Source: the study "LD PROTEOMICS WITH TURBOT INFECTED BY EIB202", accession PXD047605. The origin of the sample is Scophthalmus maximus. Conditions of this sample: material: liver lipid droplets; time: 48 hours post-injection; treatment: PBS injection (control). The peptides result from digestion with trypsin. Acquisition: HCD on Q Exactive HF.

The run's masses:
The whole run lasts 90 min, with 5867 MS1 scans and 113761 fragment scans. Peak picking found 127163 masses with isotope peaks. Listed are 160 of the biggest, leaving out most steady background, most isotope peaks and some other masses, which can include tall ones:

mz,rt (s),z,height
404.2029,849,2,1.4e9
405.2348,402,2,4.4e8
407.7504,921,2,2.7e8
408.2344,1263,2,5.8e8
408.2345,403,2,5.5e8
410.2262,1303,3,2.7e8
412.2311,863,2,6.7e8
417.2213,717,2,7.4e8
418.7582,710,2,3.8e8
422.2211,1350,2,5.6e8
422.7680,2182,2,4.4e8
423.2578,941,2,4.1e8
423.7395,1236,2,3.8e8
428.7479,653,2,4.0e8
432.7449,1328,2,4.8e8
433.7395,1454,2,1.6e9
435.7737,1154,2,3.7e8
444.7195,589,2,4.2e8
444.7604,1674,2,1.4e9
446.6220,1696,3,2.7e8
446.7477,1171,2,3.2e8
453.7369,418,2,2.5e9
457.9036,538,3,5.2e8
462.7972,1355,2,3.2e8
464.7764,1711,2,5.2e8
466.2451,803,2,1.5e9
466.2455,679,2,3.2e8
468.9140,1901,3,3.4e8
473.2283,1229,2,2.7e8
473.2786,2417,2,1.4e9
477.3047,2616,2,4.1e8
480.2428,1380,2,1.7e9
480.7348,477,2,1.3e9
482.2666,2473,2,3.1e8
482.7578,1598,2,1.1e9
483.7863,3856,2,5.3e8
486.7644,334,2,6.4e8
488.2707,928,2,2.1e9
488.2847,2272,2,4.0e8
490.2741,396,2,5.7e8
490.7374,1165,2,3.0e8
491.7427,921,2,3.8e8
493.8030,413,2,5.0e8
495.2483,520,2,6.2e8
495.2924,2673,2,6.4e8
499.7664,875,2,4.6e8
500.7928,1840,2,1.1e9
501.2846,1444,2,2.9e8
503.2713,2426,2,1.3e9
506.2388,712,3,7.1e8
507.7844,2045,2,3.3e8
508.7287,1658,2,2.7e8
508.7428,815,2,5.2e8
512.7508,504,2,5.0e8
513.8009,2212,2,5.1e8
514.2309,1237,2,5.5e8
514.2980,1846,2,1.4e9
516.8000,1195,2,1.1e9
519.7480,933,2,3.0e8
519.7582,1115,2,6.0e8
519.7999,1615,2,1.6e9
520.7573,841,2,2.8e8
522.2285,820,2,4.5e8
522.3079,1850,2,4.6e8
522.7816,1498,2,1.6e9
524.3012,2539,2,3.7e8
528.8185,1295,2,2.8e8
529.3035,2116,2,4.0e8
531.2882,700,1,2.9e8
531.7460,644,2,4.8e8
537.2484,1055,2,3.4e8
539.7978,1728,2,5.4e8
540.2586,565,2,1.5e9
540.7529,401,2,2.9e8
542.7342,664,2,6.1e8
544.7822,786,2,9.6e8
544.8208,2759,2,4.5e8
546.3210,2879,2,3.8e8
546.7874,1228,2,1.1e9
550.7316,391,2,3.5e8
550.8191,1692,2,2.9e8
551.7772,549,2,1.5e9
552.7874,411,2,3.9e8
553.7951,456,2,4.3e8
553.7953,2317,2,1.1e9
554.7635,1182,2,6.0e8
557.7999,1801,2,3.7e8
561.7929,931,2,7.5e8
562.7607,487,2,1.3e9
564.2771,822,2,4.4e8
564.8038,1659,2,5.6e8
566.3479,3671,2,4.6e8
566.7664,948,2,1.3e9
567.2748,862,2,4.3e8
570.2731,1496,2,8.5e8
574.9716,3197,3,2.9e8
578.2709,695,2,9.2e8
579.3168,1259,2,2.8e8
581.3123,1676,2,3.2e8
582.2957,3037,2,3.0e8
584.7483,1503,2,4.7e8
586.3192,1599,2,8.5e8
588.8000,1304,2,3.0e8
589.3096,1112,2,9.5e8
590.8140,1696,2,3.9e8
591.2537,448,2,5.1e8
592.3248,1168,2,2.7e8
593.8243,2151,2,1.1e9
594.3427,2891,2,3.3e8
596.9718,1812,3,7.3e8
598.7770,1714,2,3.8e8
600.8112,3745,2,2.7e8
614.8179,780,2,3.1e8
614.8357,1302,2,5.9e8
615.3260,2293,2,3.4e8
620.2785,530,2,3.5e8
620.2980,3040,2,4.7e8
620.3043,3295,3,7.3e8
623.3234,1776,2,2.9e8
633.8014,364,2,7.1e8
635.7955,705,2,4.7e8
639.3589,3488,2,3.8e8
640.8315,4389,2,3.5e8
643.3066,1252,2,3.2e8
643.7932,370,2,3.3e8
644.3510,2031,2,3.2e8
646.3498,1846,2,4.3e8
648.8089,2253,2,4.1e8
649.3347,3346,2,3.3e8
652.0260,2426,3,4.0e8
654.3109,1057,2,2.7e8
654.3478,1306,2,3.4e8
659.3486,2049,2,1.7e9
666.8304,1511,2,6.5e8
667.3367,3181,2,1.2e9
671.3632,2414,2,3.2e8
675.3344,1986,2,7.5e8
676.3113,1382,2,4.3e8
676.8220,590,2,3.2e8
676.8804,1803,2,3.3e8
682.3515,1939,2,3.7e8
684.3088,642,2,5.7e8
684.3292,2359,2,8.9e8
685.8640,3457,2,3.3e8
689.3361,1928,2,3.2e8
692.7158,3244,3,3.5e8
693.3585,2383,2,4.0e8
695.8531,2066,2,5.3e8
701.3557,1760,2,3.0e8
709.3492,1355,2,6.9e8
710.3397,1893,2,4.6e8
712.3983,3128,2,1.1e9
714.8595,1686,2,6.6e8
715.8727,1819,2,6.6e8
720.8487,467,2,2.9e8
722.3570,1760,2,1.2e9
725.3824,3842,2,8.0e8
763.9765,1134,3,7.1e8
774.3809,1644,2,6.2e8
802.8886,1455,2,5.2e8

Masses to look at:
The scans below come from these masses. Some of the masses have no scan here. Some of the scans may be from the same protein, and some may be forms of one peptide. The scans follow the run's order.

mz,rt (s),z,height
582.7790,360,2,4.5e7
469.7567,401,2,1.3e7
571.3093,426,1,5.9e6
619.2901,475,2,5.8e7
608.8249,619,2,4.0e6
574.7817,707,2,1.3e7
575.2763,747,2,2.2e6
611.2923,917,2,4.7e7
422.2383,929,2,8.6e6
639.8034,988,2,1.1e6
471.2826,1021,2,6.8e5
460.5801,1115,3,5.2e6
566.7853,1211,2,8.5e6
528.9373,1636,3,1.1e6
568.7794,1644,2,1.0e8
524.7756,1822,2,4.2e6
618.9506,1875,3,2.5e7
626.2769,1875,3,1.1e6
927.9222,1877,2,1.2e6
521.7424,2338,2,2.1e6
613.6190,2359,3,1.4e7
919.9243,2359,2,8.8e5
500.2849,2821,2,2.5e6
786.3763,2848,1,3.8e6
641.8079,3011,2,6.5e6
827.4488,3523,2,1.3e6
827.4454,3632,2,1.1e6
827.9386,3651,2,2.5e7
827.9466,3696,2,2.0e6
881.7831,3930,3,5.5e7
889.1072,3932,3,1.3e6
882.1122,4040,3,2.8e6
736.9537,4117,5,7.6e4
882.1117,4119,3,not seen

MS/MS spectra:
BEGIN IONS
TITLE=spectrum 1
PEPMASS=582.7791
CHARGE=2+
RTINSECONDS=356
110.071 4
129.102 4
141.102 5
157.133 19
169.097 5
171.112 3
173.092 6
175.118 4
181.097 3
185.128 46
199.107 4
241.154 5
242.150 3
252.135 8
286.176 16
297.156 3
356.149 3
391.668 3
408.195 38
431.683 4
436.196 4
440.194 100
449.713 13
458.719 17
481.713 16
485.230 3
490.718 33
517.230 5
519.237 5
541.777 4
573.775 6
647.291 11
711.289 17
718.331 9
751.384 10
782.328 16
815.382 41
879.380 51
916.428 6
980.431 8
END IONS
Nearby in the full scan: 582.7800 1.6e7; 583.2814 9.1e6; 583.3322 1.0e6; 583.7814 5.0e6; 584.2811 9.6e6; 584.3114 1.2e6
Fragment assignments: 440.194 -> y7++; 879.380 -> y7; 185.128 -> b2; 815.382 -> y7-CH4SO; 408.195 -> y7-CH4SO++; 490.718 -> y8++; 157.133 -> a2; 458.719 -> y8-CH4SO++; 711.289 -> y5; 481.713 -> y8-H2O++; 782.328 -> y6; 286.176 -> b3; 647.291 -> y5-CH4SO; 718.331 -> y6-CH4SO; 980.431 -> y8; 916.428 -> y8-CH4SO; 573.775 -> p-H2O++; 173.092 -> AT internal; 517.230 -> y9-H2O++; 169.097 -> PA internal; 141.102 -> PA-CO internal; 519.237 -> y4-CH4SO; 175.118 -> y1; 436.196 -> y3; 199.107 -> TP internal; 431.683 -> y7-NH3++; 391.668 -> y6++; 171.112 -> TP-CO internal; 181.097 -> TP-H2O internal; 356.149 -> y5++; 297.156 -> PAQ internal
Proposed sequence: LATPAQM[+15.9949]NM[+15.9949]R
P(correct): 0.99
Other contenders: n/a
Protein: chymotrypsin (A0A8D2ZTJ8)

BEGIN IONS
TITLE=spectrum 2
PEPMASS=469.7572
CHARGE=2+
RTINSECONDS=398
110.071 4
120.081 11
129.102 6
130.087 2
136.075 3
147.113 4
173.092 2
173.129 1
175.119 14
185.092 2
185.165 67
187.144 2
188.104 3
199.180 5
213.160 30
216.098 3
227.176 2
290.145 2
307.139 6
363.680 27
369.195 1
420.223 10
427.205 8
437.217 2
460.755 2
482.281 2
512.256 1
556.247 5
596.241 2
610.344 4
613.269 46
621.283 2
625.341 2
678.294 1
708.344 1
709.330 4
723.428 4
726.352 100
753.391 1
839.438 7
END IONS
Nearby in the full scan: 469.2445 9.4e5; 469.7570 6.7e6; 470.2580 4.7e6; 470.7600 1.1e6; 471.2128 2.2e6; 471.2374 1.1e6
Fragment assignments: 726.352 -> y6; 185.165 -> a2; 613.269 -> y5; 213.160 -> b2; 363.680 -> y6++; 175.119 -> y1; 420.223 -> y7++; 427.205 -> y3; 839.438 -> y7; 307.139 -> y5++; 556.247 -> y4; 199.180 -> IL-CO internal; 709.330 -> y6-NH3; 110.071 -> immonium H; 290.145 -> y2; 460.755 -> p-H2O++; 596.241 -> y5-NH3; 227.176 -> IL internal; 437.217 -> LGEH internal; 708.344 -> y6-H2O
Proposed sequence: VILGEHDR
P(correct): 0.99
Other contenders: n/a
Protein: chymotrypsin (A0A8D2ZTJ8)

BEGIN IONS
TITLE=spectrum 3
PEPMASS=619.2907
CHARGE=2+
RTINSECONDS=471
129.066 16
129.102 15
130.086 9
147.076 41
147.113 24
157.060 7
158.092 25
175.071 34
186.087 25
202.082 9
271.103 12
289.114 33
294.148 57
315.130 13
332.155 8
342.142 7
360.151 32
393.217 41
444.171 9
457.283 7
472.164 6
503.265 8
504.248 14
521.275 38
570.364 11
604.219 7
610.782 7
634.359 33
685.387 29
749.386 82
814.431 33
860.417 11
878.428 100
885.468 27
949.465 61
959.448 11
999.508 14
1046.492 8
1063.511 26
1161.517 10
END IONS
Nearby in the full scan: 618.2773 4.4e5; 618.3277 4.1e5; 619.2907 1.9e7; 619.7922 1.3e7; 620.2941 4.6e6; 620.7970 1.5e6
Fragment assignments: 878.428 -> y7; 749.386 -> y6; 949.465 -> y8; 294.148 -> y2; 147.076 -> a2; 393.217 -> y3; 521.275 -> y4; 175.071 -> b2; 814.431 -> y7-CH4SO; 289.114 -> b3; 634.359 -> y5; 360.151 -> b4; 685.387 -> y6-CH4SO; 885.468 -> y8-CH4SO; 1063.511 -> y9; 158.092 -> NA-CO internal; 186.087 -> NA internal; 147.113 -> y1; 129.102 -> y1-H2O; 999.508 -> y9-CH4SO; 504.248 -> y4-NH3; 315.130 -> NAE internal; 271.103 -> b3-H2O; 860.417 -> y7-H2O; 570.364 -> y5-CH4SO; 202.082 -> SN internal; 130.086 -> y1-NH3; 332.155 -> a4; 503.265 -> y4-H2O; 604.219 -> b6; 610.782 -> p-NH3++; 342.142 -> b4-H2O; 157.060 -> b2-H2O; 472.164 -> b5-NH3
Proposed sequence: SSNAEDIQVM[+15.9949]K
P(correct): 0.99
Other contenders: n/a
Protein: chymotrypsin (A0A8D2ZTJ8)

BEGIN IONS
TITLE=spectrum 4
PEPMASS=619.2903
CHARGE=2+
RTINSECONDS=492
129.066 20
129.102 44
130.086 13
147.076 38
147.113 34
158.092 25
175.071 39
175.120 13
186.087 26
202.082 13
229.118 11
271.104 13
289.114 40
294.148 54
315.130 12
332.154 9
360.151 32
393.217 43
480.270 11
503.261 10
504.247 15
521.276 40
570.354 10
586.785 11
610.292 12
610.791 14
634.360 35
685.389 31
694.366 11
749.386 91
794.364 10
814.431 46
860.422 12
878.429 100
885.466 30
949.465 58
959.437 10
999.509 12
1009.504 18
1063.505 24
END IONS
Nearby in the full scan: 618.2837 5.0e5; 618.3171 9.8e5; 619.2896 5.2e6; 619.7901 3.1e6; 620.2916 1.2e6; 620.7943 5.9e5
The same precursor as scan 3 and at about the same time. Shared peaks include scan 3's y2, y3, y4, y5, y6, y7, y8 and y9.
Fragment assignments: 878.429 -> y7; 749.386 -> y6; 949.465 -> y8; 294.148 -> y2; 814.431 -> y7-CH4SO; 129.102 -> y1-H2O; 393.217 -> y3; 289.114 -> b3; 521.276 -> y4; 175.071 -> b2; 147.076 -> a2; 634.360 -> y5; 147.113 -> y1; 360.151 -> b4; 685.389 -> y6-CH4SO; 885.466 -> y8-CH4SO; 186.087 -> NA internal; 158.092 -> NA-CO internal; 1063.505 -> y9; 504.247 -> y4-NH3; 202.082 -> SN internal; 271.104 -> b3-H2O; 130.086 -> y1-NH3; 999.509 -> y9-CH4SO; 860.422 -> y7-H2O; 315.130 -> NAE internal; 229.118 -> DI internal; 503.261 -> y4-H2O; 332.154 -> a4
Proposed sequence: SSNAEDIQVM[+15.9949]K
P(correct): 0.99
Other contenders: n/a
Protein: chymotrypsin (A0A8D2ZTJ8)

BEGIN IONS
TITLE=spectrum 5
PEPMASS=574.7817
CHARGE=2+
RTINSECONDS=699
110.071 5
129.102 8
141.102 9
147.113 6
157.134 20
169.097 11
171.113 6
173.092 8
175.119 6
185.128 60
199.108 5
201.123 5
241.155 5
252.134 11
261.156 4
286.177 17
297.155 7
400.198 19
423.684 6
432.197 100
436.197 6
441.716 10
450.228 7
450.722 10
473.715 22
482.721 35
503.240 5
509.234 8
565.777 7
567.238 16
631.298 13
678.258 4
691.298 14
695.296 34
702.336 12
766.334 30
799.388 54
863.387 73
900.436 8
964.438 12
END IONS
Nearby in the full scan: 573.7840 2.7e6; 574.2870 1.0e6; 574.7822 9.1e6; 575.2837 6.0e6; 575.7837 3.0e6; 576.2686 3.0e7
Compared with scan 1, this peptide measures about 15.99 Da lighter. Shared peaks include that scan's b2, b3, y1 and y3. Shifted by that mass, divided by the ion's charge: that scan's y5 to 695.296, y6 to 766.334, y7 to 863.387, y7++ to 432.197, y8 to 964.438.
Fragment assignments: 432.197 -> y7++; 863.387 -> y7; 185.128 -> b2; 799.388 -> y7-CH4SO; 482.721 -> y8++; 695.296 -> y5; 766.334 -> y6; 473.715 -> y8-H2O++; 157.134 -> a2; 400.198 -> y7-CH4SO++; 286.177 -> b3; 567.238 -> y4; 631.298 -> y5-CH4SO; 702.336 -> y6-CH4SO; 964.438 -> y8; 169.097 -> PA internal; 450.722 -> y8-CH4SO++; 141.102 -> PA-CO internal; 900.436 -> y8-CH4SO; 509.234 -> y9-H2O++; 173.092 -> AT internal; 297.155 -> PAQ internal; 565.777 -> p-H2O++; 436.197 -> y3; 175.119 -> y1; 171.113 -> TP-CO internal; 423.684 -> y7-NH3++; 199.108 -> TP internal; 503.240 -> y4-CH4SO
Proposed sequence: LATPAQMNM[+15.9949]R
P(correct): 0.95
Other contenders: n/a
Protein: chymotrypsin (A0A8D2ZTJ8)

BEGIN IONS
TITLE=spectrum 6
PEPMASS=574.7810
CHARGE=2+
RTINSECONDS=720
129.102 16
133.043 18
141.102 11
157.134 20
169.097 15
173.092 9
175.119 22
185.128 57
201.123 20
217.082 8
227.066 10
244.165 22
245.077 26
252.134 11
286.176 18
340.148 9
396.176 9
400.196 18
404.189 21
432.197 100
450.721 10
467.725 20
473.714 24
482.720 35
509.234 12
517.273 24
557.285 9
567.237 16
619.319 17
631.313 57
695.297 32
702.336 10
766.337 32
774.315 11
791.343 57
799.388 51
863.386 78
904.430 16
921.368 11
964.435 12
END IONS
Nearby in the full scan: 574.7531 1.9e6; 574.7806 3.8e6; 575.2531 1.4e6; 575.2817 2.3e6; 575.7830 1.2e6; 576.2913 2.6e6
Same precursor as scan 5 and at about the same time. The peaks in common include that scan's y1, y4, y5, y6, y7, y7++, y8 and y8++.
Fragment assignments: 432.197 -> y7++; 863.386 -> y7; 185.128 -> b2; 799.388 -> y7-CH4SO; 482.720 -> y8++; 766.337 -> y6; 695.297 -> y5; 473.714 -> y8-H2O++; 175.119 -> y1; 157.134 -> a2; 286.176 -> b3; 400.196 -> y7-CH4SO++; 567.237 -> y4; 169.097 -> PA internal; 964.435 -> y8; 509.234 -> y9-H2O++; 141.102 -> PA-CO internal; 702.336 -> y6-CH4SO; 450.721 -> y8-CH4SO++; 173.092 -> AT internal
Proposed sequence: LATPAQMNM[+15.9949]R
P(correct): 0.55
Other contenders: LATPAQM[+15.9949]NMR (prob. 0.45)
Same sequence; the site is what is uncertain.
Protein: chymotrypsin (A0A8D2ZTJ8)

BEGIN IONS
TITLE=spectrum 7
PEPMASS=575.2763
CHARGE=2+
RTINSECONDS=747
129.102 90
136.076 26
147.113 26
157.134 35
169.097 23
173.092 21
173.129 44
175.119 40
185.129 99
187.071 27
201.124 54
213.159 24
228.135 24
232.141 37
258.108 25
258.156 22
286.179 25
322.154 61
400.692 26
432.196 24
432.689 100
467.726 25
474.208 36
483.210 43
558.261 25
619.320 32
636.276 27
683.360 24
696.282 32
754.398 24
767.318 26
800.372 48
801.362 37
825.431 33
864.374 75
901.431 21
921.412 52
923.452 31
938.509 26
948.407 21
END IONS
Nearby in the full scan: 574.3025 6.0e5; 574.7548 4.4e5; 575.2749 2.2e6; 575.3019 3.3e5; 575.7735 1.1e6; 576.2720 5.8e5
Relative to scan 5, the neutral mass is about 0.99 Da heavier. Shared peaks include scan 5's b2, b3 and y1. Shifted by that mass, divided by the ion's charge: scan 5's y5 to 696.282, y6 to 767.318, y7 to 864.374, y7++ to 432.689, y8++ to 483.210.
Fragment assignments: 432.689 -> y7++; 185.129 -> b2; 864.374 -> y7; 322.154 -> y2; 800.372 -> y7-CH4SO; 483.210 -> y8++; 175.119 -> y1; 474.208 -> y8-H2O++; 157.134 -> a2; 696.282 -> y5; 400.692 -> y7-CH4SO++; 767.318 -> y6; 286.179 -> b3; 258.156 -> y2-CH4SO
Proposed sequence: LATPAQMN[+0.9840]M[+15.9949]R
P(correct): 0.95
Other contenders: n/a
Protein: chymotrypsin (A0A8D2ZTJ8)

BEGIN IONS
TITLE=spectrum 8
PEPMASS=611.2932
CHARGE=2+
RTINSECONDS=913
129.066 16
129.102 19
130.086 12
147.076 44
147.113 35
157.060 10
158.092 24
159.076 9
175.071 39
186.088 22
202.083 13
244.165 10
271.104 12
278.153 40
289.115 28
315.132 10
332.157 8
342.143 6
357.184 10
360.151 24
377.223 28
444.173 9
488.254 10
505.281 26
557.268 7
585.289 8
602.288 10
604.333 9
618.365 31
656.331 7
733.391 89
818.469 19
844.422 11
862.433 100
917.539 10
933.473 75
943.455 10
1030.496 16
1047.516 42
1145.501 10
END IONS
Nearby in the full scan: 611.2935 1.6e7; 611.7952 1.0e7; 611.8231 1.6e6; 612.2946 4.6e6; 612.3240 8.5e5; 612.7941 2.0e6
Compared with scan 4, the neutral mass is about 15.99 Da lighter. Recurring here: scan 4's b2, b3, b4 and y1. Moved by the same mass: scan 4's y2 to 278.153, y3 to 377.223, y4 to 505.281, y5 to 618.365, y6 to 733.391.
Fragment assignments: 862.433 -> y7; 733.391 -> y6; 933.473 -> y8; 147.076 -> a2; 1047.516 -> y9; 278.153 -> y2; 175.071 -> b2; 147.113 -> y1; 618.365 -> y5; 289.115 -> b3; 377.223 -> y3; 505.281 -> y4; 360.151 -> b4; 158.092 -> NA-CO internal; 186.088 -> NA internal; 129.102 -> y1-H2O; 1030.496 -> y9-NH3; 202.083 -> SN internal; 271.104 -> b3-H2O; 130.086 -> y1-NH3; 844.422 -> y7-H2O; 315.132 -> NAE internal; 602.288 -> p-H2O++; 157.060 -> b2-H2O; 488.254 -> y4-NH3; 332.157 -> a4; 342.143 -> b4-H2O
Proposed sequence: SSNAEDIQVMK
P(correct): 0.99
Other contenders: n/a
Protein: chymotrypsin (A0A8D2ZTJ8)

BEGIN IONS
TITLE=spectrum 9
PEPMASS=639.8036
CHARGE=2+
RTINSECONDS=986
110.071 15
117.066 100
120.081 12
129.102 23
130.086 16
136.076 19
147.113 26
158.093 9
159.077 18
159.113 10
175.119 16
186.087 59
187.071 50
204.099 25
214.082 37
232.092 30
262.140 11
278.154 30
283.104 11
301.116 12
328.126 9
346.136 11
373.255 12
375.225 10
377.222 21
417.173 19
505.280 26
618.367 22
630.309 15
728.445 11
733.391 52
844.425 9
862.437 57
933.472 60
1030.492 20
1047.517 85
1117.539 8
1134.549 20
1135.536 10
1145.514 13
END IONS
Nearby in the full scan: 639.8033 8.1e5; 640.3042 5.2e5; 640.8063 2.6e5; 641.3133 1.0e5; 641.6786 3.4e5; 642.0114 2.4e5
Against scan 8, the neutral mass is about 57.02 Da heavier. Recurring here: scan 8's y2, y3, y4, y5, y6, y7, y8 and y9. Shifted by that mass: scan 8's b2 to 232.092, b3 to 346.136, b4 to 417.173.
Fragment assignments: 117.066 -> a1; 1047.517 -> y9; 933.472 -> y8; 186.087 -> NA internal; 862.437 -> y7; 733.391 -> y6; 214.082 -> b2-H2O; 278.154 -> y2; 232.092 -> b2; 147.113 -> y1; 505.280 -> y4; 204.099 -> a2; 129.102 -> y1-H2O; 618.367 -> y5; 377.222 -> y3; 1134.549 -> y10; 1030.492 -> y9-NH3; 417.173 -> b4; 130.086 -> y1-NH3; 346.136 -> b3; 844.425 -> y7-H2O; 328.126 -> b3-H2O; 158.093 -> NA-CO internal
Proposed sequence: [+57.0215]-SSNAEDIQVMK
P(correct): 0.85
Other contenders: none of these (prob. 0.15)
Protein: chymotrypsin (A0A8D2ZTJ8)

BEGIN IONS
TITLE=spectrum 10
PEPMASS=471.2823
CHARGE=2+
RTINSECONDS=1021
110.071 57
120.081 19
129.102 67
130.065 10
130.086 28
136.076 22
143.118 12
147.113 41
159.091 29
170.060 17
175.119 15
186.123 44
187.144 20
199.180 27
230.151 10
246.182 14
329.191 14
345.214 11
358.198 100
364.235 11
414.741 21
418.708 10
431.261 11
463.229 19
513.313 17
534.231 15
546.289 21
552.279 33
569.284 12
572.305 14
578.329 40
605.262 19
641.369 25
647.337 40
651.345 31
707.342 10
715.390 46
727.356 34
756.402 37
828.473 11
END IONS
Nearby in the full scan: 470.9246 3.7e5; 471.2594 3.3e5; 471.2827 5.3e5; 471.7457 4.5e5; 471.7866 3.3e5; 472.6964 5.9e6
Fragment assignments: 358.198 -> y6++; 129.102 -> y1-H2O; 110.071 -> immonium H; 715.390 -> y6; 147.113 -> y1; 578.329 -> y5; 130.086 -> y1-NH3; 199.180 -> a2; 414.741 -> y7++; 120.081 -> immonium F; 246.182 -> y2; 431.261 -> y4; 364.235 -> b3; 828.473 -> y7
Proposed sequence: ILHFGQVK
P(correct): 0.99
Other contenders: n/a
Protein: Phosphatidylserine decarboxylase proenzyme, mitochondrial (PISD, A0A8D3A9Q1)
Probable second peptide in the scan: WDQALGPR, charge 2, m/z 471.74; its peaks: 175.119 -> y1; 329.191 -> y3; 513.313 -> y5; 641.369 -> y6; 756.402 -> y7

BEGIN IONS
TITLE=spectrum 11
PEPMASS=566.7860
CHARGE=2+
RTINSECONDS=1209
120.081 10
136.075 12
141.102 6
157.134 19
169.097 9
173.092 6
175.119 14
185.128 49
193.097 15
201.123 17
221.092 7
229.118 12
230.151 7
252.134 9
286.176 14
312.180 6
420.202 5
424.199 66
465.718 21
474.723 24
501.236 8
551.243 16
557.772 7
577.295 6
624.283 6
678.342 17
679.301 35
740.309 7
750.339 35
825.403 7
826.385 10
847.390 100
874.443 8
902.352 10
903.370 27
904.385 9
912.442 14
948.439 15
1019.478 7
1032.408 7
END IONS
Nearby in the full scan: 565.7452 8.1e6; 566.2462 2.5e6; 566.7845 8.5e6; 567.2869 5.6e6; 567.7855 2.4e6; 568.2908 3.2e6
Against scan 5, this peptide measures about 15.99 Da lighter. The peaks in common include scan 5's b2, b3 and y1. Shifted by that mass: that scan's y3 to 420.202, y4 to 551.243, y5 to 679.301, y6 to 750.339, y7 to 847.390.
Fragment assignments: 847.390 -> y7; 424.199 -> y7++; 185.128 -> b2; 750.339 -> y6; 679.301 -> y5; 474.723 -> y8++; 465.718 -> y8-H2O++; 157.134 -> a2; 551.243 -> y4; 948.439 -> y8; 175.119 -> y1; 286.176 -> b3; 169.097 -> PA internal; 501.236 -> y9-H2O++; 1019.478 -> y9; 141.102 -> PA-CO internal; 173.092 -> AT internal; 420.202 -> y3
Proposed sequence: LATPAQMNMR
P(correct): 0.99
Other contenders: n/a
Protein: chymotrypsin (A0A8D2ZTJ8)

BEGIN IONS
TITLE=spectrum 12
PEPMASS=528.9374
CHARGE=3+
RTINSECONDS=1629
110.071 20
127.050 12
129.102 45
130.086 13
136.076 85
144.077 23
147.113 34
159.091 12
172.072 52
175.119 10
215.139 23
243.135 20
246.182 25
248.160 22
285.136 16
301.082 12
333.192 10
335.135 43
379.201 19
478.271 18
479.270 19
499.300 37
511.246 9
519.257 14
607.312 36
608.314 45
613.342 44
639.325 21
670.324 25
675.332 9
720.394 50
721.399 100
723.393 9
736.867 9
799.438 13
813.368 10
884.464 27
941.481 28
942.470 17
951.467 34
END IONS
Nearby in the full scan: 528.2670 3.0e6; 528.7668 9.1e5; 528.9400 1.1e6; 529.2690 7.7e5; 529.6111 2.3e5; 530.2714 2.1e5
Fragment assignments: 613.342 -> y6; 499.300 -> y5; 670.324 -> b13++; 639.325 -> b6; 110.071 -> immonium H; 285.136 -> b2; 799.438 -> y8; 175.119 -> y1
Proposed sequence: HFPGSLM[+15.9949]SVNPGVAR
P(correct): 0.99
Other contenders: n/a
Protein: Phosphatidylserine decarboxylase proenzyme, mitochondrial (PISD, A0A8D3A9Q1)
Probable second peptide in the scan: NGYLEVMTK, charge 2, m/z 527.76; its peaks: 147.113 -> y1; 172.072 -> b2; 248.160 -> y2; 335.135 -> b3; 379.201 -> y3; 478.271 -> y4; 607.312 -> y5; 720.394 -> y6

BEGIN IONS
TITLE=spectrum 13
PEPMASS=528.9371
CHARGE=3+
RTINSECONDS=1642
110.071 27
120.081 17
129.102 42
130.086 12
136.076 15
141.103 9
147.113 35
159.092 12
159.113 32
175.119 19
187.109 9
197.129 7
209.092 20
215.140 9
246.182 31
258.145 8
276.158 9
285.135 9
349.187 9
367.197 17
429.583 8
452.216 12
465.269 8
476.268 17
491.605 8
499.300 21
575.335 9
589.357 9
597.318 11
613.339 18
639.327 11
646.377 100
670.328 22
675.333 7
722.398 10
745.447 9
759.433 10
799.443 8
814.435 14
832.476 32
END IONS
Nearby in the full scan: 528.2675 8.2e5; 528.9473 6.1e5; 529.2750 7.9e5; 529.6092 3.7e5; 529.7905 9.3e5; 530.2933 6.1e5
The same precursor as scan 12 and at about the same time. The peaks in common include scan 12's b2, b6, b13++, y1, y5, y6 and y8.
Fragment assignments: 110.071 -> immonium H; 670.328 -> b13++; 499.300 -> y5; 175.119 -> y1; 613.339 -> y6; 120.081 -> immonium F; 639.327 -> b6; 285.135 -> b2; 799.443 -> y8; 258.145 -> GSL internal
Proposed sequence: HFPGSLM[+15.9949]SVNPGVAR
P(correct): 0.99
Other contenders: n/a
Protein: Phosphatidylserine decarboxylase proenzyme, mitochondrial (PISD, A0A8D3A9Q1)
Probable second peptide in the scan: EPSVGLSLEK, charge 2, m/z 529.79; its peaks: 147.113 -> y1; 276.158 -> y2; 589.357 -> y5; 646.377 -> y6; 745.447 -> y7; 832.476 -> y8

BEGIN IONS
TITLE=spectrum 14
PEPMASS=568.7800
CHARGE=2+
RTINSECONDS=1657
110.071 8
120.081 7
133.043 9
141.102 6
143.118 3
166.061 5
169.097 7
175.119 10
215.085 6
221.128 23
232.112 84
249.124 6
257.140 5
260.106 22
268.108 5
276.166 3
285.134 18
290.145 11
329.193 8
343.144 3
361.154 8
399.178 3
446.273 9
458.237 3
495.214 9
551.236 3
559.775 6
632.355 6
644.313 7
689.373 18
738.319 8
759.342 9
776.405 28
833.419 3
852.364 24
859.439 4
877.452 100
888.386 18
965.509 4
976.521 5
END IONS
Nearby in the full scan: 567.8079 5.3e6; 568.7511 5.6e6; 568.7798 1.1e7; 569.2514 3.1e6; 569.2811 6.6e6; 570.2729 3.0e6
Fragment assignments: 877.452 -> y8; 232.112 -> a2; 776.405 -> y7; 260.106 -> b2; 689.373 -> y6; 175.119 -> y1; 133.043 -> a1; 446.273 -> y4; 361.154 -> b3; 559.775 -> p-H2O++; 632.355 -> y5; 976.521 -> y9; 859.439 -> y8-H2O; 458.237 -> WGLT internal; 343.144 -> b3-H2O; 276.166 -> y2
Proposed sequence: C[+57.0215]VTSGWGLTR
P(correct): 0.99
Other contenders: n/a
Protein: chymotrypsin (A0A8D2ZTJ8)

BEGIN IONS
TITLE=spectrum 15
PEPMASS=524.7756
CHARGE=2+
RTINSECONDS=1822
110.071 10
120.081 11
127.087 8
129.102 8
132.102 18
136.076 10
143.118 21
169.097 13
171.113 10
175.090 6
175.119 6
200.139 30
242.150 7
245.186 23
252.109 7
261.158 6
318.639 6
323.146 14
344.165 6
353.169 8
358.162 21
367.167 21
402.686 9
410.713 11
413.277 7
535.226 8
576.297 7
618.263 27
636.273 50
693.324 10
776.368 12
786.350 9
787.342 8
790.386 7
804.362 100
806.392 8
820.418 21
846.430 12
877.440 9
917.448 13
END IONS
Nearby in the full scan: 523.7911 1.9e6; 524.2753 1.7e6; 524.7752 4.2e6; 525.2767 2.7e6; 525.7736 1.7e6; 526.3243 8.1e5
Fragment assignments: 804.362 -> b8; 636.273 -> b6; 618.263 -> b6-H2O; 245.186 -> y2; 358.162 -> b7-H2O++; 367.167 -> b7++; 132.102 -> y1; 323.146 -> b3; 917.448 -> b9; 169.097 -> AP internal; 776.368 -> a8; 110.071 -> immonium H; 402.686 -> b8++; 786.350 -> b8-H2O; 787.342 -> b8-NH3; 535.226 -> b5; 413.277 -> y4; 252.109 -> b2; 318.639 -> b6++
Proposed sequence: HNAPDTPALL
P(correct): 0.99
Other contenders: n/a
Protein: chymotrypsin (A0A8D2ZTJ8)

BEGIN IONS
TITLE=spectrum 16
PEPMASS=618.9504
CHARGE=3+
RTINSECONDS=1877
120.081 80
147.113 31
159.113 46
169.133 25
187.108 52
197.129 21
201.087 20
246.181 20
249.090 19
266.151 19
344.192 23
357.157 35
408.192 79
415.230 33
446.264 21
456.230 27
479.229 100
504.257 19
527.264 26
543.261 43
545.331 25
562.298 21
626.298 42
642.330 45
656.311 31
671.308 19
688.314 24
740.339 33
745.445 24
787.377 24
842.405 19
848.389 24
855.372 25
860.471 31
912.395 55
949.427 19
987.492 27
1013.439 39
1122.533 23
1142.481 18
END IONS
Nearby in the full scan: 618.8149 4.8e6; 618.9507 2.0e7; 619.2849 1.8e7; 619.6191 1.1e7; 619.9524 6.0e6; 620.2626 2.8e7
Fragment assignments: 479.229 -> y5; 120.081 -> immonium F; 408.192 -> y4; 912.395 -> y9; 187.108 -> b2; 159.113 -> a2; 642.330 -> b6; 543.261 -> b5; 626.298 -> y6; 1013.439 -> y10; 357.157 -> PVC[+57.0215] internal; 415.230 -> y5-CH4SO; 740.339 -> y7; 147.113 -> y1; 656.311 -> PVC[+57.0215]VAE internal; 456.230 -> PVC[+57.0215]V internal; 527.264 -> PVC[+57.0215]VA internal; 855.372 -> y8; 169.133 -> PV-CO internal; 848.389 -> y9-CH4SO; 344.192 -> y4-CH4SO; 197.129 -> PV internal; 562.298 -> y6-CH4SO; 201.087 -> AE internal; 842.405 -> b8; 266.151 -> b3-H2O; 1142.481 -> y11
Proposed sequence: VSPVC[+57.0215]VAETGDNFAGGM[+15.9949]K
P(correct): 0.99
Other contenders: n/a
Protein: chymotrypsin (A0A8D2ZTJ8)

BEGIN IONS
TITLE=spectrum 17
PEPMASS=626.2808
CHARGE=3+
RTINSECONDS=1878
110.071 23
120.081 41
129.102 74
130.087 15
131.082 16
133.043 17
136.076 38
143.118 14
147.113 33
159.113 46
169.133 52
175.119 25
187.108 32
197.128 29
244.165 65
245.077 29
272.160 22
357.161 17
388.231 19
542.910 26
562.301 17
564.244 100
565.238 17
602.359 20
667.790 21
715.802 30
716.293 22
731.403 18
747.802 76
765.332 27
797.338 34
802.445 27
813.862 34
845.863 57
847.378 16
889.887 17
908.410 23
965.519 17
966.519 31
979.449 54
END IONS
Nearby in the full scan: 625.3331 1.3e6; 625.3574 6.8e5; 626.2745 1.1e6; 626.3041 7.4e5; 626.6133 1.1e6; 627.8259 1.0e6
Fragment assignments: 564.244 -> y16+++; 747.802 -> y14++; 129.102 -> y1-H2O; 845.863 -> y16++; 159.113 -> a2; 120.081 -> immonium F; 813.862 -> y16-CH4SO++; 797.338 -> y15++; 147.113 -> y1; 187.108 -> b2; 715.802 -> y14-CH4SO++; 765.332 -> y15-CH4SO++; 667.790 -> y13++; 562.301 -> y6-CH4SO; 133.043 -> immonium C(cam); 357.161 -> PVC[+57.0215] internal; 130.087 -> y1-NH3
Proposed sequence: VSPVC[+57.0215]VAETGDNFAGGM[+15.9949]K, carrying a sodium ion in place of a proton (+21.982 Da) at an undetermined site
P(correct): 0.40
Other contenders: none of these (prob. 0.60)
Protein: chymotrypsin (A0A8D2ZTJ8), if the peptide is right

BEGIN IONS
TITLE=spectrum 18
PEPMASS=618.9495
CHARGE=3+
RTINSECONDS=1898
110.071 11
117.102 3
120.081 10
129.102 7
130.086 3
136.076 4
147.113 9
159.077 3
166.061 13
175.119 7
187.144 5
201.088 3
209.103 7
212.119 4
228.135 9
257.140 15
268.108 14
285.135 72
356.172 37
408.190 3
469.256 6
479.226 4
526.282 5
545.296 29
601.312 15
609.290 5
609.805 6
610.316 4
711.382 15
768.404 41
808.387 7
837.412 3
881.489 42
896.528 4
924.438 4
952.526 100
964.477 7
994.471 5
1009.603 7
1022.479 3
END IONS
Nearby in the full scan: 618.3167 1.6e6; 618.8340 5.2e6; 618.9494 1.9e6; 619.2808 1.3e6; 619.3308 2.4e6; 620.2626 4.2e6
The same precursor as scan 16 and at about the same time. Shared peaks include that scan's y1, y4 and y5.
Fragment assignments: 120.081 -> immonium F; 147.113 -> y1; 129.102 -> y1-H2O; 479.226 -> y5; 130.086 -> y1-NH3; 408.190 -> y4
Proposed sequence: VSPVC[+57.0215]VAETGDNFAGGM[+15.9949]K
P(correct): 0.60
Other contenders: none of these (prob. 0.40)
Protein: chymotrypsin (A0A8D2ZTJ8), if the peptide is right

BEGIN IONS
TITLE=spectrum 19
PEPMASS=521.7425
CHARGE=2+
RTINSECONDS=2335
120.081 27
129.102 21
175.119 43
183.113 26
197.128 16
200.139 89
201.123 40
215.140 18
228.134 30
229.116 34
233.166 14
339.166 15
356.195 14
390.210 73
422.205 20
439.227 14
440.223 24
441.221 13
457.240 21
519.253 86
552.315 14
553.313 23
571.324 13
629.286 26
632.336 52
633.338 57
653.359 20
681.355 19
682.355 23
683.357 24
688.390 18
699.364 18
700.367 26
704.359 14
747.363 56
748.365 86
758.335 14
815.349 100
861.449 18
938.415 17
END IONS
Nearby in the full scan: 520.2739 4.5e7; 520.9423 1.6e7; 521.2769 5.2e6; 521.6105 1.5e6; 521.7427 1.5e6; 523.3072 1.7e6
Fragment assignments: 815.349 -> y6; 200.139 -> a2; 175.119 -> y1; 228.134 -> b2; 120.081 -> immonium F; 629.286 -> y4; 758.335 -> y5
Proposed sequence: NLGEFFC[+57.0215]R
P(correct): 0.98
Other contenders: n/a
Protein: Phosphatidylserine decarboxylase proenzyme, mitochondrial (PISD, A0A8D3A9Q1)
Probable second peptide in the scan: QVQTLEIDLESQR, charge 3, m/z 520.27; its peaks: 356.195 -> b3; 390.210 -> y3; 457.240 -> b4; 519.253 -> y4; 632.336 -> y5; 699.364 -> b6; 747.363 -> y6

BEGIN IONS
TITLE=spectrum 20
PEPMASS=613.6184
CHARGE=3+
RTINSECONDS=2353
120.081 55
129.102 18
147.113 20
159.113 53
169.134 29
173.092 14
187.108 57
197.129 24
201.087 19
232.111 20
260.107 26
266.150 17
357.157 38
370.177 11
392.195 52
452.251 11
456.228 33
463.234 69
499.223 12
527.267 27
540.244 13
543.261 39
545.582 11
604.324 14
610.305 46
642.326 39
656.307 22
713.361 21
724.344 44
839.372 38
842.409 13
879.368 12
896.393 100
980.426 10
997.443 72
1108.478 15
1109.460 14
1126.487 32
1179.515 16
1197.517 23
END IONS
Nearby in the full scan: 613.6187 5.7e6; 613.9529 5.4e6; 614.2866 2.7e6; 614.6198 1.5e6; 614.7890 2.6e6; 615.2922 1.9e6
Relative to scan 16, this peptide measures about 16.00 Da lighter. Shared peaks include scan 16's b2, b5, b6, b8 and y1. Moved by the same mass: scan 16's y4 to 392.195, y5 to 463.234, y6 to 610.305, y7 to 724.344, y8 to 839.372.
Fragment assignments: 896.393 -> y9; 997.443 -> y10; 463.234 -> y5; 187.108 -> b2; 120.081 -> immonium F; 159.113 -> a2; 392.195 -> y4; 610.305 -> y6; 724.344 -> y7; 543.261 -> b5; 642.326 -> b6; 839.372 -> y8; 357.157 -> PVC[+57.0215] internal; 456.228 -> PVC[+57.0215]V internal; 1126.487 -> y11; 169.134 -> PV-CO internal; 527.267 -> PVC[+57.0215]VA internal; 260.107 -> VC[+57.0215] internal; 197.129 -> PV internal; 1197.517 -> y12; 656.307 -> PVC[+57.0215]VAE internal; 713.361 -> b7; 232.111 -> VC[+57.0215]-CO internal; 147.113 -> y1; 201.087 -> AE internal; 129.102 -> y1-H2O; 266.150 -> b3-H2O; 1179.515 -> y12-H2O; 1108.478 -> y11-H2O; 173.092 -> AE-CO internal; 1109.460 -> y11-NH3; 842.409 -> b8; 499.223 -> y10++; 879.368 -> y9-NH3; 980.426 -> y10-NH3
Proposed sequence: VSPVC[+57.0215]VAETGDNFAGGMK
P(correct): 0.99
Other contenders: n/a
Protein: chymotrypsin (A0A8D2ZTJ8)

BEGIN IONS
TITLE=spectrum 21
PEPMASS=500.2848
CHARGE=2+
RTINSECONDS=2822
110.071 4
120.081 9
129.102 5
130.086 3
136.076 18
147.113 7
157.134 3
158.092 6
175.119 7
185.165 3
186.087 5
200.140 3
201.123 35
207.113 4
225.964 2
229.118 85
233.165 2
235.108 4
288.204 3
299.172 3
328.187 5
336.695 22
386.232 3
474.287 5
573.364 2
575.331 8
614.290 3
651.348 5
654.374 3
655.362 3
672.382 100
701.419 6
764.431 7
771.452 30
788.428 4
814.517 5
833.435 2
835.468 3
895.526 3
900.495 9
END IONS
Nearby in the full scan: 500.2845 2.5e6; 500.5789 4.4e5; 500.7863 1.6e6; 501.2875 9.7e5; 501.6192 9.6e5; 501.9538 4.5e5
Fragment assignments: 672.382 -> y5; 229.118 -> b2; 201.123 -> a2; 771.452 -> y6; 336.695 -> y5++; 900.495 -> y7; 575.331 -> y4; 175.119 -> y1; 158.092 -> y1-NH3; 328.187 -> b3; 474.287 -> y3; 655.362 -> y5-NH3; 288.204 -> y2; 386.232 -> y6++; 654.374 -> y5-H2O
Proposed sequence: VEVPTWLR
P(correct): 0.99
Other contenders: n/a
Protein: Phosphatidylserine decarboxylase proenzyme, mitochondrial (PISD, A0A8D3A9Q1)

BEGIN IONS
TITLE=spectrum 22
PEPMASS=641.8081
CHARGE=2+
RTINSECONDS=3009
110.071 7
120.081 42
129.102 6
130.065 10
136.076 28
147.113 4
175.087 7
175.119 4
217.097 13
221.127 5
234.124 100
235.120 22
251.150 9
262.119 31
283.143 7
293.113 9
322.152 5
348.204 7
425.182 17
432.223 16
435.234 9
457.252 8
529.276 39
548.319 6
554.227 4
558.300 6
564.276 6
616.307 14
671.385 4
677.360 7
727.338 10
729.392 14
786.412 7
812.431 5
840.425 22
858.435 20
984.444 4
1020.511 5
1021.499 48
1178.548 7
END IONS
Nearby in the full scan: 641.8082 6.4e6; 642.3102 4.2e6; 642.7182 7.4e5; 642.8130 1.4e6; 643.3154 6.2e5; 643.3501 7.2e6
Fragment assignments: 120.081 -> immonium F; 457.252 -> y4; 786.412 -> y7; 558.300 -> y5; 1020.511 -> y9; 671.385 -> y6; 175.119 -> y1
Proposed sequence: DFSFDLTPGQR
P(correct): 0.90
Other contenders: n/a
Protein: Phosphatidylserine decarboxylase proenzyme, mitochondrial (PISD, A0A8D3A9Q1)

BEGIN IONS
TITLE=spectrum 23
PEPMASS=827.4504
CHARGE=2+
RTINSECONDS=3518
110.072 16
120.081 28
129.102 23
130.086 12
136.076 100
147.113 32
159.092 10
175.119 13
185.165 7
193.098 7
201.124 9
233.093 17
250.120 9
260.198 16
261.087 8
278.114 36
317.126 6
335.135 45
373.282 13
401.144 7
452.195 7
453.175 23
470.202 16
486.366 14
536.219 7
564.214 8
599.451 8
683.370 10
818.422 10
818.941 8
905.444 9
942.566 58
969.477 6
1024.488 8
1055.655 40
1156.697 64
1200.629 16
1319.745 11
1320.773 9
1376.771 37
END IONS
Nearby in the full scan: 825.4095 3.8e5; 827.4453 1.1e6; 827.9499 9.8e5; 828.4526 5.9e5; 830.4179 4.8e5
Fragment assignments: 136.076 -> immonium Y; 1156.697 -> y10; 942.566 -> y8; 335.135 -> b3; 1055.655 -> y9; 1376.771 -> y12; 278.114 -> b2; 147.113 -> y1; 129.102 -> y1-H2O; 260.198 -> y2; 486.366 -> y4; 373.282 -> y3; 130.086 -> y1-NH3; 250.120 -> a2; 261.087 -> b2-NH3; 599.451 -> y5; 818.941 -> p-NH3++; 317.126 -> b3-H2O
Proposed sequence: YNGYTINNDILLIK
P(correct): 0.99
Other contenders: n/a
Protein: chymotrypsin (A0A8D2ZTJ8)

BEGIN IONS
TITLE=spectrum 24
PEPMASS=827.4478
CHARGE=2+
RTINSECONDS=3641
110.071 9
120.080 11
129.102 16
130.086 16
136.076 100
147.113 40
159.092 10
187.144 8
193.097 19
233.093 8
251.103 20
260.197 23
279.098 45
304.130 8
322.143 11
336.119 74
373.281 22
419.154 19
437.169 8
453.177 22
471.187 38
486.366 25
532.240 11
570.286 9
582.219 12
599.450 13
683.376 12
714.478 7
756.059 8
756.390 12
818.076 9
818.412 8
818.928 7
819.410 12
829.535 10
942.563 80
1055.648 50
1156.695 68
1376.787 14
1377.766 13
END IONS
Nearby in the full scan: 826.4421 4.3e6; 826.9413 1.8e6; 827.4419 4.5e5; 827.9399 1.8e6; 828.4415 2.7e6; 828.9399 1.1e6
The same precursor as scan 23, but 2 min later. Recurring here: scan 23's y2, y3, y4, y5, y8, y9, y10 and y12.
Fragment assignments: 136.076 -> immonium Y; 942.563 -> y8; 1156.695 -> y10; 1055.648 -> y9; 147.113 -> y1; 486.366 -> y4; 260.197 -> y2; 373.281 -> y3; 130.086 -> y1-NH3; 129.102 -> y1-H2O; 1376.787 -> y12; 599.450 -> y5; 582.219 -> b5-NH3; 322.143 -> GYT internal; 304.130 -> GYT-H2O internal; 714.478 -> y6; 818.928 -> p-NH3++
Proposed sequence: YNGYTINNDILLIK
P(correct): 0.99
Other contenders: n/a
Protein: chymotrypsin (A0A8D2ZTJ8)

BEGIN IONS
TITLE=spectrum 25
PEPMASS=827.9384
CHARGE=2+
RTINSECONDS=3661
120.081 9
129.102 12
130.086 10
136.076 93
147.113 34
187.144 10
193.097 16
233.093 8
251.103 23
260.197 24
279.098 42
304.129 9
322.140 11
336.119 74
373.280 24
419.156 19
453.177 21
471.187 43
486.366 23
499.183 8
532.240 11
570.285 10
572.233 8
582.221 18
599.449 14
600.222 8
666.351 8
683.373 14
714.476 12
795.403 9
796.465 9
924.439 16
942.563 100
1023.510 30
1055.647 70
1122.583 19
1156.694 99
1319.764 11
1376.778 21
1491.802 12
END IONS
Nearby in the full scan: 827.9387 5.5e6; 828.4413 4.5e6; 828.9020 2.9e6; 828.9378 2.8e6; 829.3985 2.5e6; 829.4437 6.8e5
Compared with scan 23, the neutral mass is about 0.98 Da heavier. Recurring here: that scan's y2, y3, y4, y5, y8, y9, y10 and y12. Moved by the same mass: scan 23's b2 to 279.098, b3 to 336.119.
Fragment assignments: 942.563 -> y8; 1156.694 -> y10; 136.076 -> immonium Y; 336.119 -> b3; 1055.647 -> y9; 471.187 -> a4; 279.098 -> b2; 147.113 -> y1; 260.197 -> y2; 373.280 -> y3; 486.366 -> y4; 251.103 -> a2; 1376.778 -> y12; 582.221 -> b5-H2O; 599.449 -> y5; 129.102 -> y1-H2O; 714.476 -> y6; 1491.802 -> y13; 322.140 -> GYT internal; 1319.764 -> y11; 130.086 -> y1-NH3; 304.129 -> GYT-H2O internal; 499.183 -> b4
Proposed sequence: YN[+0.9840]GYTINNDILLIK
P(correct): 0.99
Other contenders: n/a
Protein: chymotrypsin (A0A8D2ZTJ8)

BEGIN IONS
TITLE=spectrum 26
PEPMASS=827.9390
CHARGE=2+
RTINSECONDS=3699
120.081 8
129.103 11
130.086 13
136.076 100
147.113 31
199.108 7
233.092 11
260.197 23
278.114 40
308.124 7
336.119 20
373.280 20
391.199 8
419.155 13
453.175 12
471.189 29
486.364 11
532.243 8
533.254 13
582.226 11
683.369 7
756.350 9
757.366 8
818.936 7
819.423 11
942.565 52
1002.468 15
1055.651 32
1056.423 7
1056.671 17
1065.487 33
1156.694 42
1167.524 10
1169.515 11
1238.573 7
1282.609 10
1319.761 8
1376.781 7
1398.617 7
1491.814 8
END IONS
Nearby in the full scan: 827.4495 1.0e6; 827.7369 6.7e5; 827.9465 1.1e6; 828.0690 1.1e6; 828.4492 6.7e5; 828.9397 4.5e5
Same precursor as scan 25. Recurring here: scan 25's y3, y4, y8, y9, y10, y11, y12 and y13.
Fragment assignments: 136.076 -> immonium Y; 942.565 -> y8; 1156.694 -> y10; 1055.651 -> y9; 147.113 -> y1; 260.197 -> y2; 373.280 -> y3; 336.119 -> b3; 130.086 -> y1-NH3; 1169.515 -> b10; 486.364 -> y4; 819.423 -> p-NH3++; 582.226 -> b5-H2O; 129.103 -> y1-H2O; 1282.609 -> b11; 1491.814 -> y13; 1319.761 -> y11; 1376.781 -> y12; 1056.423 -> b9; 818.936 -> p-H2O++; 308.124 -> a3
Proposed sequence: YN[+0.9840]GYTINNDILLIK
P(correct): 0.90
Other contenders: n/a
Protein: chymotrypsin (A0A8D2ZTJ8)

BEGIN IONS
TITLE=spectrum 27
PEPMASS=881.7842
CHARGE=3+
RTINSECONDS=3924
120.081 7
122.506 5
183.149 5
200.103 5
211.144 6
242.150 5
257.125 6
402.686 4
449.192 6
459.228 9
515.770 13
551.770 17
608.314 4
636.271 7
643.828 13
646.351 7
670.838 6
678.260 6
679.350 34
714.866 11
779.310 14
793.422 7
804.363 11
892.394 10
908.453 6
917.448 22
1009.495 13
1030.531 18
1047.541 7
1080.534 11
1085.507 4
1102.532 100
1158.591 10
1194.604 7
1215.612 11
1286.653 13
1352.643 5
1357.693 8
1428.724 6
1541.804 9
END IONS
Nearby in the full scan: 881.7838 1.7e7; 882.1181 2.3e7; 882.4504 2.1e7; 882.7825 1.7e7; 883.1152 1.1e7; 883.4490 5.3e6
Relative to scan 15, the neutral mass is about 1594.79 Da heavier. Recurring here: scan 15's b6, b8, b8++ and b9.
Fragment assignments: 1102.532 -> y9; 679.350 -> b13++; 917.448 -> b9; 1030.531 -> b10; 551.770 -> y9++; 779.310 -> y6; 515.770 -> b10++; 1286.653 -> b12; 643.828 -> b12++; 714.866 -> b14++; 1215.612 -> y10; 804.363 -> b8; 1158.591 -> b11; 892.394 -> y7; 459.228 -> b9++; 1541.804 -> b15; 1357.693 -> b13; 636.271 -> b6; 257.125 -> QQ internal; 670.838 -> b13-NH3++; 678.260 -> y5; 211.144 -> LP internal; 1428.724 -> b14; 449.192 -> y3; 242.150 -> LQ internal; 183.149 -> LP-CO internal; 200.103 -> QA internal; 402.686 -> b8++; 608.314 -> y10++; 1085.507 -> y9-NH3
Proposed sequence: HNAPDTPALLQQAALPLLTNDNC[+57.0215]R
P(correct): 0.99
Other contenders: n/a
Protein: chymotrypsin (A0A8D2ZTJ8)

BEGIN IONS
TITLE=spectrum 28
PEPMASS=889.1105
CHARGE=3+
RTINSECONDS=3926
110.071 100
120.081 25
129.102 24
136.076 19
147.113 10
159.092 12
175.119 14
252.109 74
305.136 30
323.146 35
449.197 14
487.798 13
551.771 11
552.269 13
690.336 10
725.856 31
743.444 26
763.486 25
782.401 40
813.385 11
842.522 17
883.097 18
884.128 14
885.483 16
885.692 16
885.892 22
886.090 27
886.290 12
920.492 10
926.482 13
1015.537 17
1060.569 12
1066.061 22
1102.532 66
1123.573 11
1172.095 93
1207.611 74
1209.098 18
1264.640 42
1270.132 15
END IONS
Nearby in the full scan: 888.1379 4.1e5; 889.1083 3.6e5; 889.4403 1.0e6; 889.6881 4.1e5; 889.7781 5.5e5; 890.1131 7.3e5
Fragment assignments: none made
Proposed sequence: unidentified

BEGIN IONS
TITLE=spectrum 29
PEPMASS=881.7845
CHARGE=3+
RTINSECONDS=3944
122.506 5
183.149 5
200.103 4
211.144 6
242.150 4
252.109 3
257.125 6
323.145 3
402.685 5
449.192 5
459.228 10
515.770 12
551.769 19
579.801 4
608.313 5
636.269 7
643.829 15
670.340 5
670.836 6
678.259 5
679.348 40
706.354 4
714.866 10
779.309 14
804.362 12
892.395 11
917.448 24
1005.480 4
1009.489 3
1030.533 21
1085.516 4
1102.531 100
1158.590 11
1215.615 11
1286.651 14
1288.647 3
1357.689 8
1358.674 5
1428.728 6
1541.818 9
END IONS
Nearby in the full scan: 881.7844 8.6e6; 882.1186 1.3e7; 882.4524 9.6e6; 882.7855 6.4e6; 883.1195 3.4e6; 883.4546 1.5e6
The same precursor as scan 27 and at about the same time. Recurring here: scan 27's y3, y5, y6, y7, y9, y9++, y10 and y10++.
Fragment assignments: 1102.531 -> y9; 679.348 -> b13++; 917.448 -> b9; 1030.533 -> b10; 551.769 -> y9++; 643.829 -> b12++; 1286.651 -> b12; 779.309 -> y6; 804.362 -> b8; 515.770 -> b10++; 892.395 -> y7; 1158.590 -> b11; 1215.615 -> y10; 714.866 -> b14++; 459.228 -> b9++; 1541.818 -> b15; 1357.689 -> b13; 636.269 -> b6; 211.144 -> LP internal; 257.125 -> QQ internal; 670.836 -> b13-NH3++; 1428.728 -> b14; 183.149 -> LP-CO internal; 608.313 -> y10++; 670.340 -> b13-H2O++; 449.192 -> y3; 678.259 -> y5; 402.685 -> b8++; 706.354 -> b14-NH3++; 579.801 -> b11++; 242.150 -> LQ internal; 1005.480 -> y8; 200.103 -> QA internal; 323.145 -> b3; 252.109 -> b2
Proposed sequence: HNAPDTPALLQQAALPLLTNDNC[+57.0215]R
P(correct): 0.99
Other contenders: n/a
Protein: chymotrypsin (A0A8D2ZTJ8)

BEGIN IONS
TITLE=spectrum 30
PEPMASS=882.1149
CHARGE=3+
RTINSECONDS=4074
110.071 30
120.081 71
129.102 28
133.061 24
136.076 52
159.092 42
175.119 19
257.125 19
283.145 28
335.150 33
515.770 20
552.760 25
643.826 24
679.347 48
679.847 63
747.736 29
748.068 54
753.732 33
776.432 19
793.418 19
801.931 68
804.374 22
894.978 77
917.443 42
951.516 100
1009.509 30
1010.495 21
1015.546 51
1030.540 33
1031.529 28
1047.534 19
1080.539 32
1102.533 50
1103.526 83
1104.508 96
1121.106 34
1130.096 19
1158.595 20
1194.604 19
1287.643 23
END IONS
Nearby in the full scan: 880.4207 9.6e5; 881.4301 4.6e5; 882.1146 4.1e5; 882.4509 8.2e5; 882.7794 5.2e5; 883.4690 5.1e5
Fragment assignments: 1103.526 -> y9; 679.847 -> y12++; 679.347 -> b13++; 917.443 -> b9; 335.150 -> y2; 1030.540 -> b10; 110.071 -> immonium H; 643.826 -> b12++; 1287.643 -> y11; 804.374 -> b8; 515.770 -> b10++; 1158.595 -> b11; 175.119 -> y1
Proposed sequence: HNAPDTPALLQQAALPLLTNDN[+0.9840]C[+57.0215]R
P(correct): 0.50
Other contenders: HNAPDTPALLQQAALPLLTN[+0.9840]DNC[+57.0215]R (prob. 0.35); none of these (prob. 0.15)
Same sequence; the site is what is uncertain.
Protein: chymotrypsin (A0A8D2ZTJ8)

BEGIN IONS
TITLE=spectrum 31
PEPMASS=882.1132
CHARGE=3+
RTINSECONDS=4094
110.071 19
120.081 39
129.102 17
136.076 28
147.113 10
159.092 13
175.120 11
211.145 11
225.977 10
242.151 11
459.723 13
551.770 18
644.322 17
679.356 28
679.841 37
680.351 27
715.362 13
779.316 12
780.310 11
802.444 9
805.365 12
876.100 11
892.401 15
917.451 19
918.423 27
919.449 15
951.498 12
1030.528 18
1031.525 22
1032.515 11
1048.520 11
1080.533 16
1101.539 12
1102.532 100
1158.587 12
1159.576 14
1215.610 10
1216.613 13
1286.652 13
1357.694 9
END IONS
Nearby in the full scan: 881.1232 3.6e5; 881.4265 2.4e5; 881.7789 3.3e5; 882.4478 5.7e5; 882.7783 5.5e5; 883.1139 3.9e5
Relative to scan 29, the neutral mass is about 0.99 Da heavier. The peaks in common include that scan's y6, y7, y9, y9++ and y10. Shifted by that mass, divided by the ion's charge: that scan's b9 to 918.423, b9++ to 459.723, b10 to 1031.525, b11 to 1159.576, b12++ to 644.322.
Fragment assignments: 1102.532 -> y9; 679.841 -> b13++; 679.356 -> y12++; 918.423 -> b9; 1031.525 -> b10; 110.071 -> immonium H; 551.770 -> y9++; 644.322 -> b12++; 892.401 -> y7; 1159.576 -> b11; 459.723 -> b9++; 715.362 -> b14++; 1286.652 -> y11; 1216.613 -> y10 13C; 779.316 -> y6; 175.120 -> y1; 242.151 -> LQ internal; 211.145 -> LP internal; 876.100 -> p-H2O+++; 1215.610 -> y10; 1357.694 -> y12
Proposed sequence: HN[+0.9840]APDTPALLQQAALPLLTNDNC[+57.0215]R
P(correct): 0.85
Other contenders: none of these (prob. 0.15)
Protein: chymotrypsin (A0A8D2ZTJ8)

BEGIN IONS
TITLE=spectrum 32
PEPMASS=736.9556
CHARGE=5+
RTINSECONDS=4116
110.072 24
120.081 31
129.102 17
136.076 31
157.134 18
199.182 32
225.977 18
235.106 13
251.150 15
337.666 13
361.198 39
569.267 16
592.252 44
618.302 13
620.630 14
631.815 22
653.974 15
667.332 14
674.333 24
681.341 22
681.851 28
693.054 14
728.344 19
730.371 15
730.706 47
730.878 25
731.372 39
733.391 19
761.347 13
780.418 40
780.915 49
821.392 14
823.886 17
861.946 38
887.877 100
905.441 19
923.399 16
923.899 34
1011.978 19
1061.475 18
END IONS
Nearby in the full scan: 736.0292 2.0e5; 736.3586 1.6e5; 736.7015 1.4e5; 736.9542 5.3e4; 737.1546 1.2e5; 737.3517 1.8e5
Fragment assignments: 887.877 -> y14++; 780.915 -> b14++ 13C; 592.252 -> y14+++; 780.418 -> b14++; 361.198 -> y2; 861.946 -> b15++; 923.899 -> y15++ 13C; 199.182 -> a2; 136.076 -> immonium Y; 120.081 -> immonium F; 730.878 -> b13++; 110.072 -> immonium H; 674.333 -> y5; 631.815 -> b11++; 681.341 -> b12++; 1061.475 -> y17++; 923.399 -> y15++; 761.347 -> y6; 337.666 -> y5++
Proposed sequence: LLSSPDHDLFHVVVYLAPGDYHC[+57.0215]FHSPTDWR
P(correct): 0.90
Other contenders: n/a
Protein: Phosphatidylserine decarboxylase proenzyme, mitochondrial (PISD, A0A8D3A9Q1)

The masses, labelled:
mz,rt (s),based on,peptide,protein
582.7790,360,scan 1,LATPAQM[+15.9949]NM[+15.9949]R,chymotrypsin (A0A8D2ZTJ8)
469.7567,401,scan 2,VILGEHDR,chymotrypsin (A0A8D2ZTJ8)
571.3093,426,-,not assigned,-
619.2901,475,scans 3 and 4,SSNAEDIQVM[+15.9949]K,chymotrypsin (A0A8D2ZTJ8)
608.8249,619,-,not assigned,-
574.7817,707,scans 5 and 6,LATPAQMNM[+15.9949]R,chymotrypsin (A0A8D2ZTJ8)
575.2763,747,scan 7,LATPAQMN[+0.9840]M[+15.9949]R,chymotrypsin (A0A8D2ZTJ8)
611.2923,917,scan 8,SSNAEDIQVMK,chymotrypsin (A0A8D2ZTJ8)
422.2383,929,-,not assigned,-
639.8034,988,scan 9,[+57.0215]-SSNAEDIQVMK,chymotrypsin (A0A8D2ZTJ8)
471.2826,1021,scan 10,ILHFGQVK,PISD
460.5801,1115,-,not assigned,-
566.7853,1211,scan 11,LATPAQMNMR,chymotrypsin (A0A8D2ZTJ8)
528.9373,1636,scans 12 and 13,HFPGSLM[+15.9949]SVNPGVAR,PISD
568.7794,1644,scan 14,C[+57.0215]VTSGWGLTR,chymotrypsin (A0A8D2ZTJ8)
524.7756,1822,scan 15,HNAPDTPALL,chymotrypsin (A0A8D2ZTJ8)
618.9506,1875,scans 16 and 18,VSPVC[+57.0215]VAETGDNFAGGM[+15.9949]K,chymotrypsin (A0A8D2ZTJ8)
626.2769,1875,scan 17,VSPVC[+57.0215]VAETGDNFAGGM[+15.9949]K with a sodium ion in place of a proton (+21.982 Da); the site is not settled (only a guess),"chymotrypsin (A0A8D2ZTJ8), if the peptide is right"
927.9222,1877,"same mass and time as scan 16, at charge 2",VSPVC[+57.0215]VAETGDNFAGGM[+15.9949]K,chymotrypsin (A0A8D2ZTJ8)
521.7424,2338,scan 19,NLGEFFC[+57.0215]R,PISD
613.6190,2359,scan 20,VSPVC[+57.0215]VAETGDNFAGGMK,chymotrypsin (A0A8D2ZTJ8)
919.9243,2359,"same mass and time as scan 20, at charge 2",VSPVC[+57.0215]VAETGDNFAGGMK,chymotrypsin (A0A8D2ZTJ8)
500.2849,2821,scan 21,VEVPTWLR,PISD
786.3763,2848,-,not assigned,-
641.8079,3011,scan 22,DFSFDLTPGQR,PISD
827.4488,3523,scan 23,YNGYTINNDILLIK,chymotrypsin (A0A8D2ZTJ8)
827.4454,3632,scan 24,YNGYTINNDILLIK,chymotrypsin (A0A8D2ZTJ8)
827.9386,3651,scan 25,YN[+0.9840]GYTINNDILLIK,chymotrypsin (A0A8D2ZTJ8)
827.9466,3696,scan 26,YN[+0.9840]GYTINNDILLIK,chymotrypsin (A0A8D2ZTJ8)
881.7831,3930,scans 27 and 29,HNAPDTPALLQQAALPLLTNDNC[+57.0215]R,chymotrypsin (A0A8D2ZTJ8)
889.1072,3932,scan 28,not assigned,-
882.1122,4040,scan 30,HNAPDTPALLQQAALPLLTNDN[+0.9840]C[+57.0215]R (site uncertain),chymotrypsin (A0A8D2ZTJ8)
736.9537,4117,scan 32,LLSSPDHDLFHVVVYLAPGDYHC[+57.0215]FHSPTDWR,PISD
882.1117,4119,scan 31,HN[+0.9840]APDTPALLQQAALPLLTNDNC[+57.0215]R,chymotrypsin (A0A8D2ZTJ8)

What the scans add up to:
- Scans 1, 2, 3, 4, 5, 6, 7, 8, 9, 11, 14, 15, 16, 20, 23, 24, 25, 26, 27, 29, 30 and 31: 8 peptides of chymotrypsin (A0A8D2ZTJ8). These scans cover residues 1451-1469 and 1479-1554 of its 1630 residues. Scans 17 and 18 may belong here too.
- Scans 10, 12, 13, 19, 21, 22 and 32: 6 peptides of Phosphatidylserine decarboxylase proenzyme, mitochondrial (PISD, A0A8D3A9Q1). These scans cover residues 33-40, 68-75, 98-105, 137-167, 173-187 and 277-287 of its 297 residues.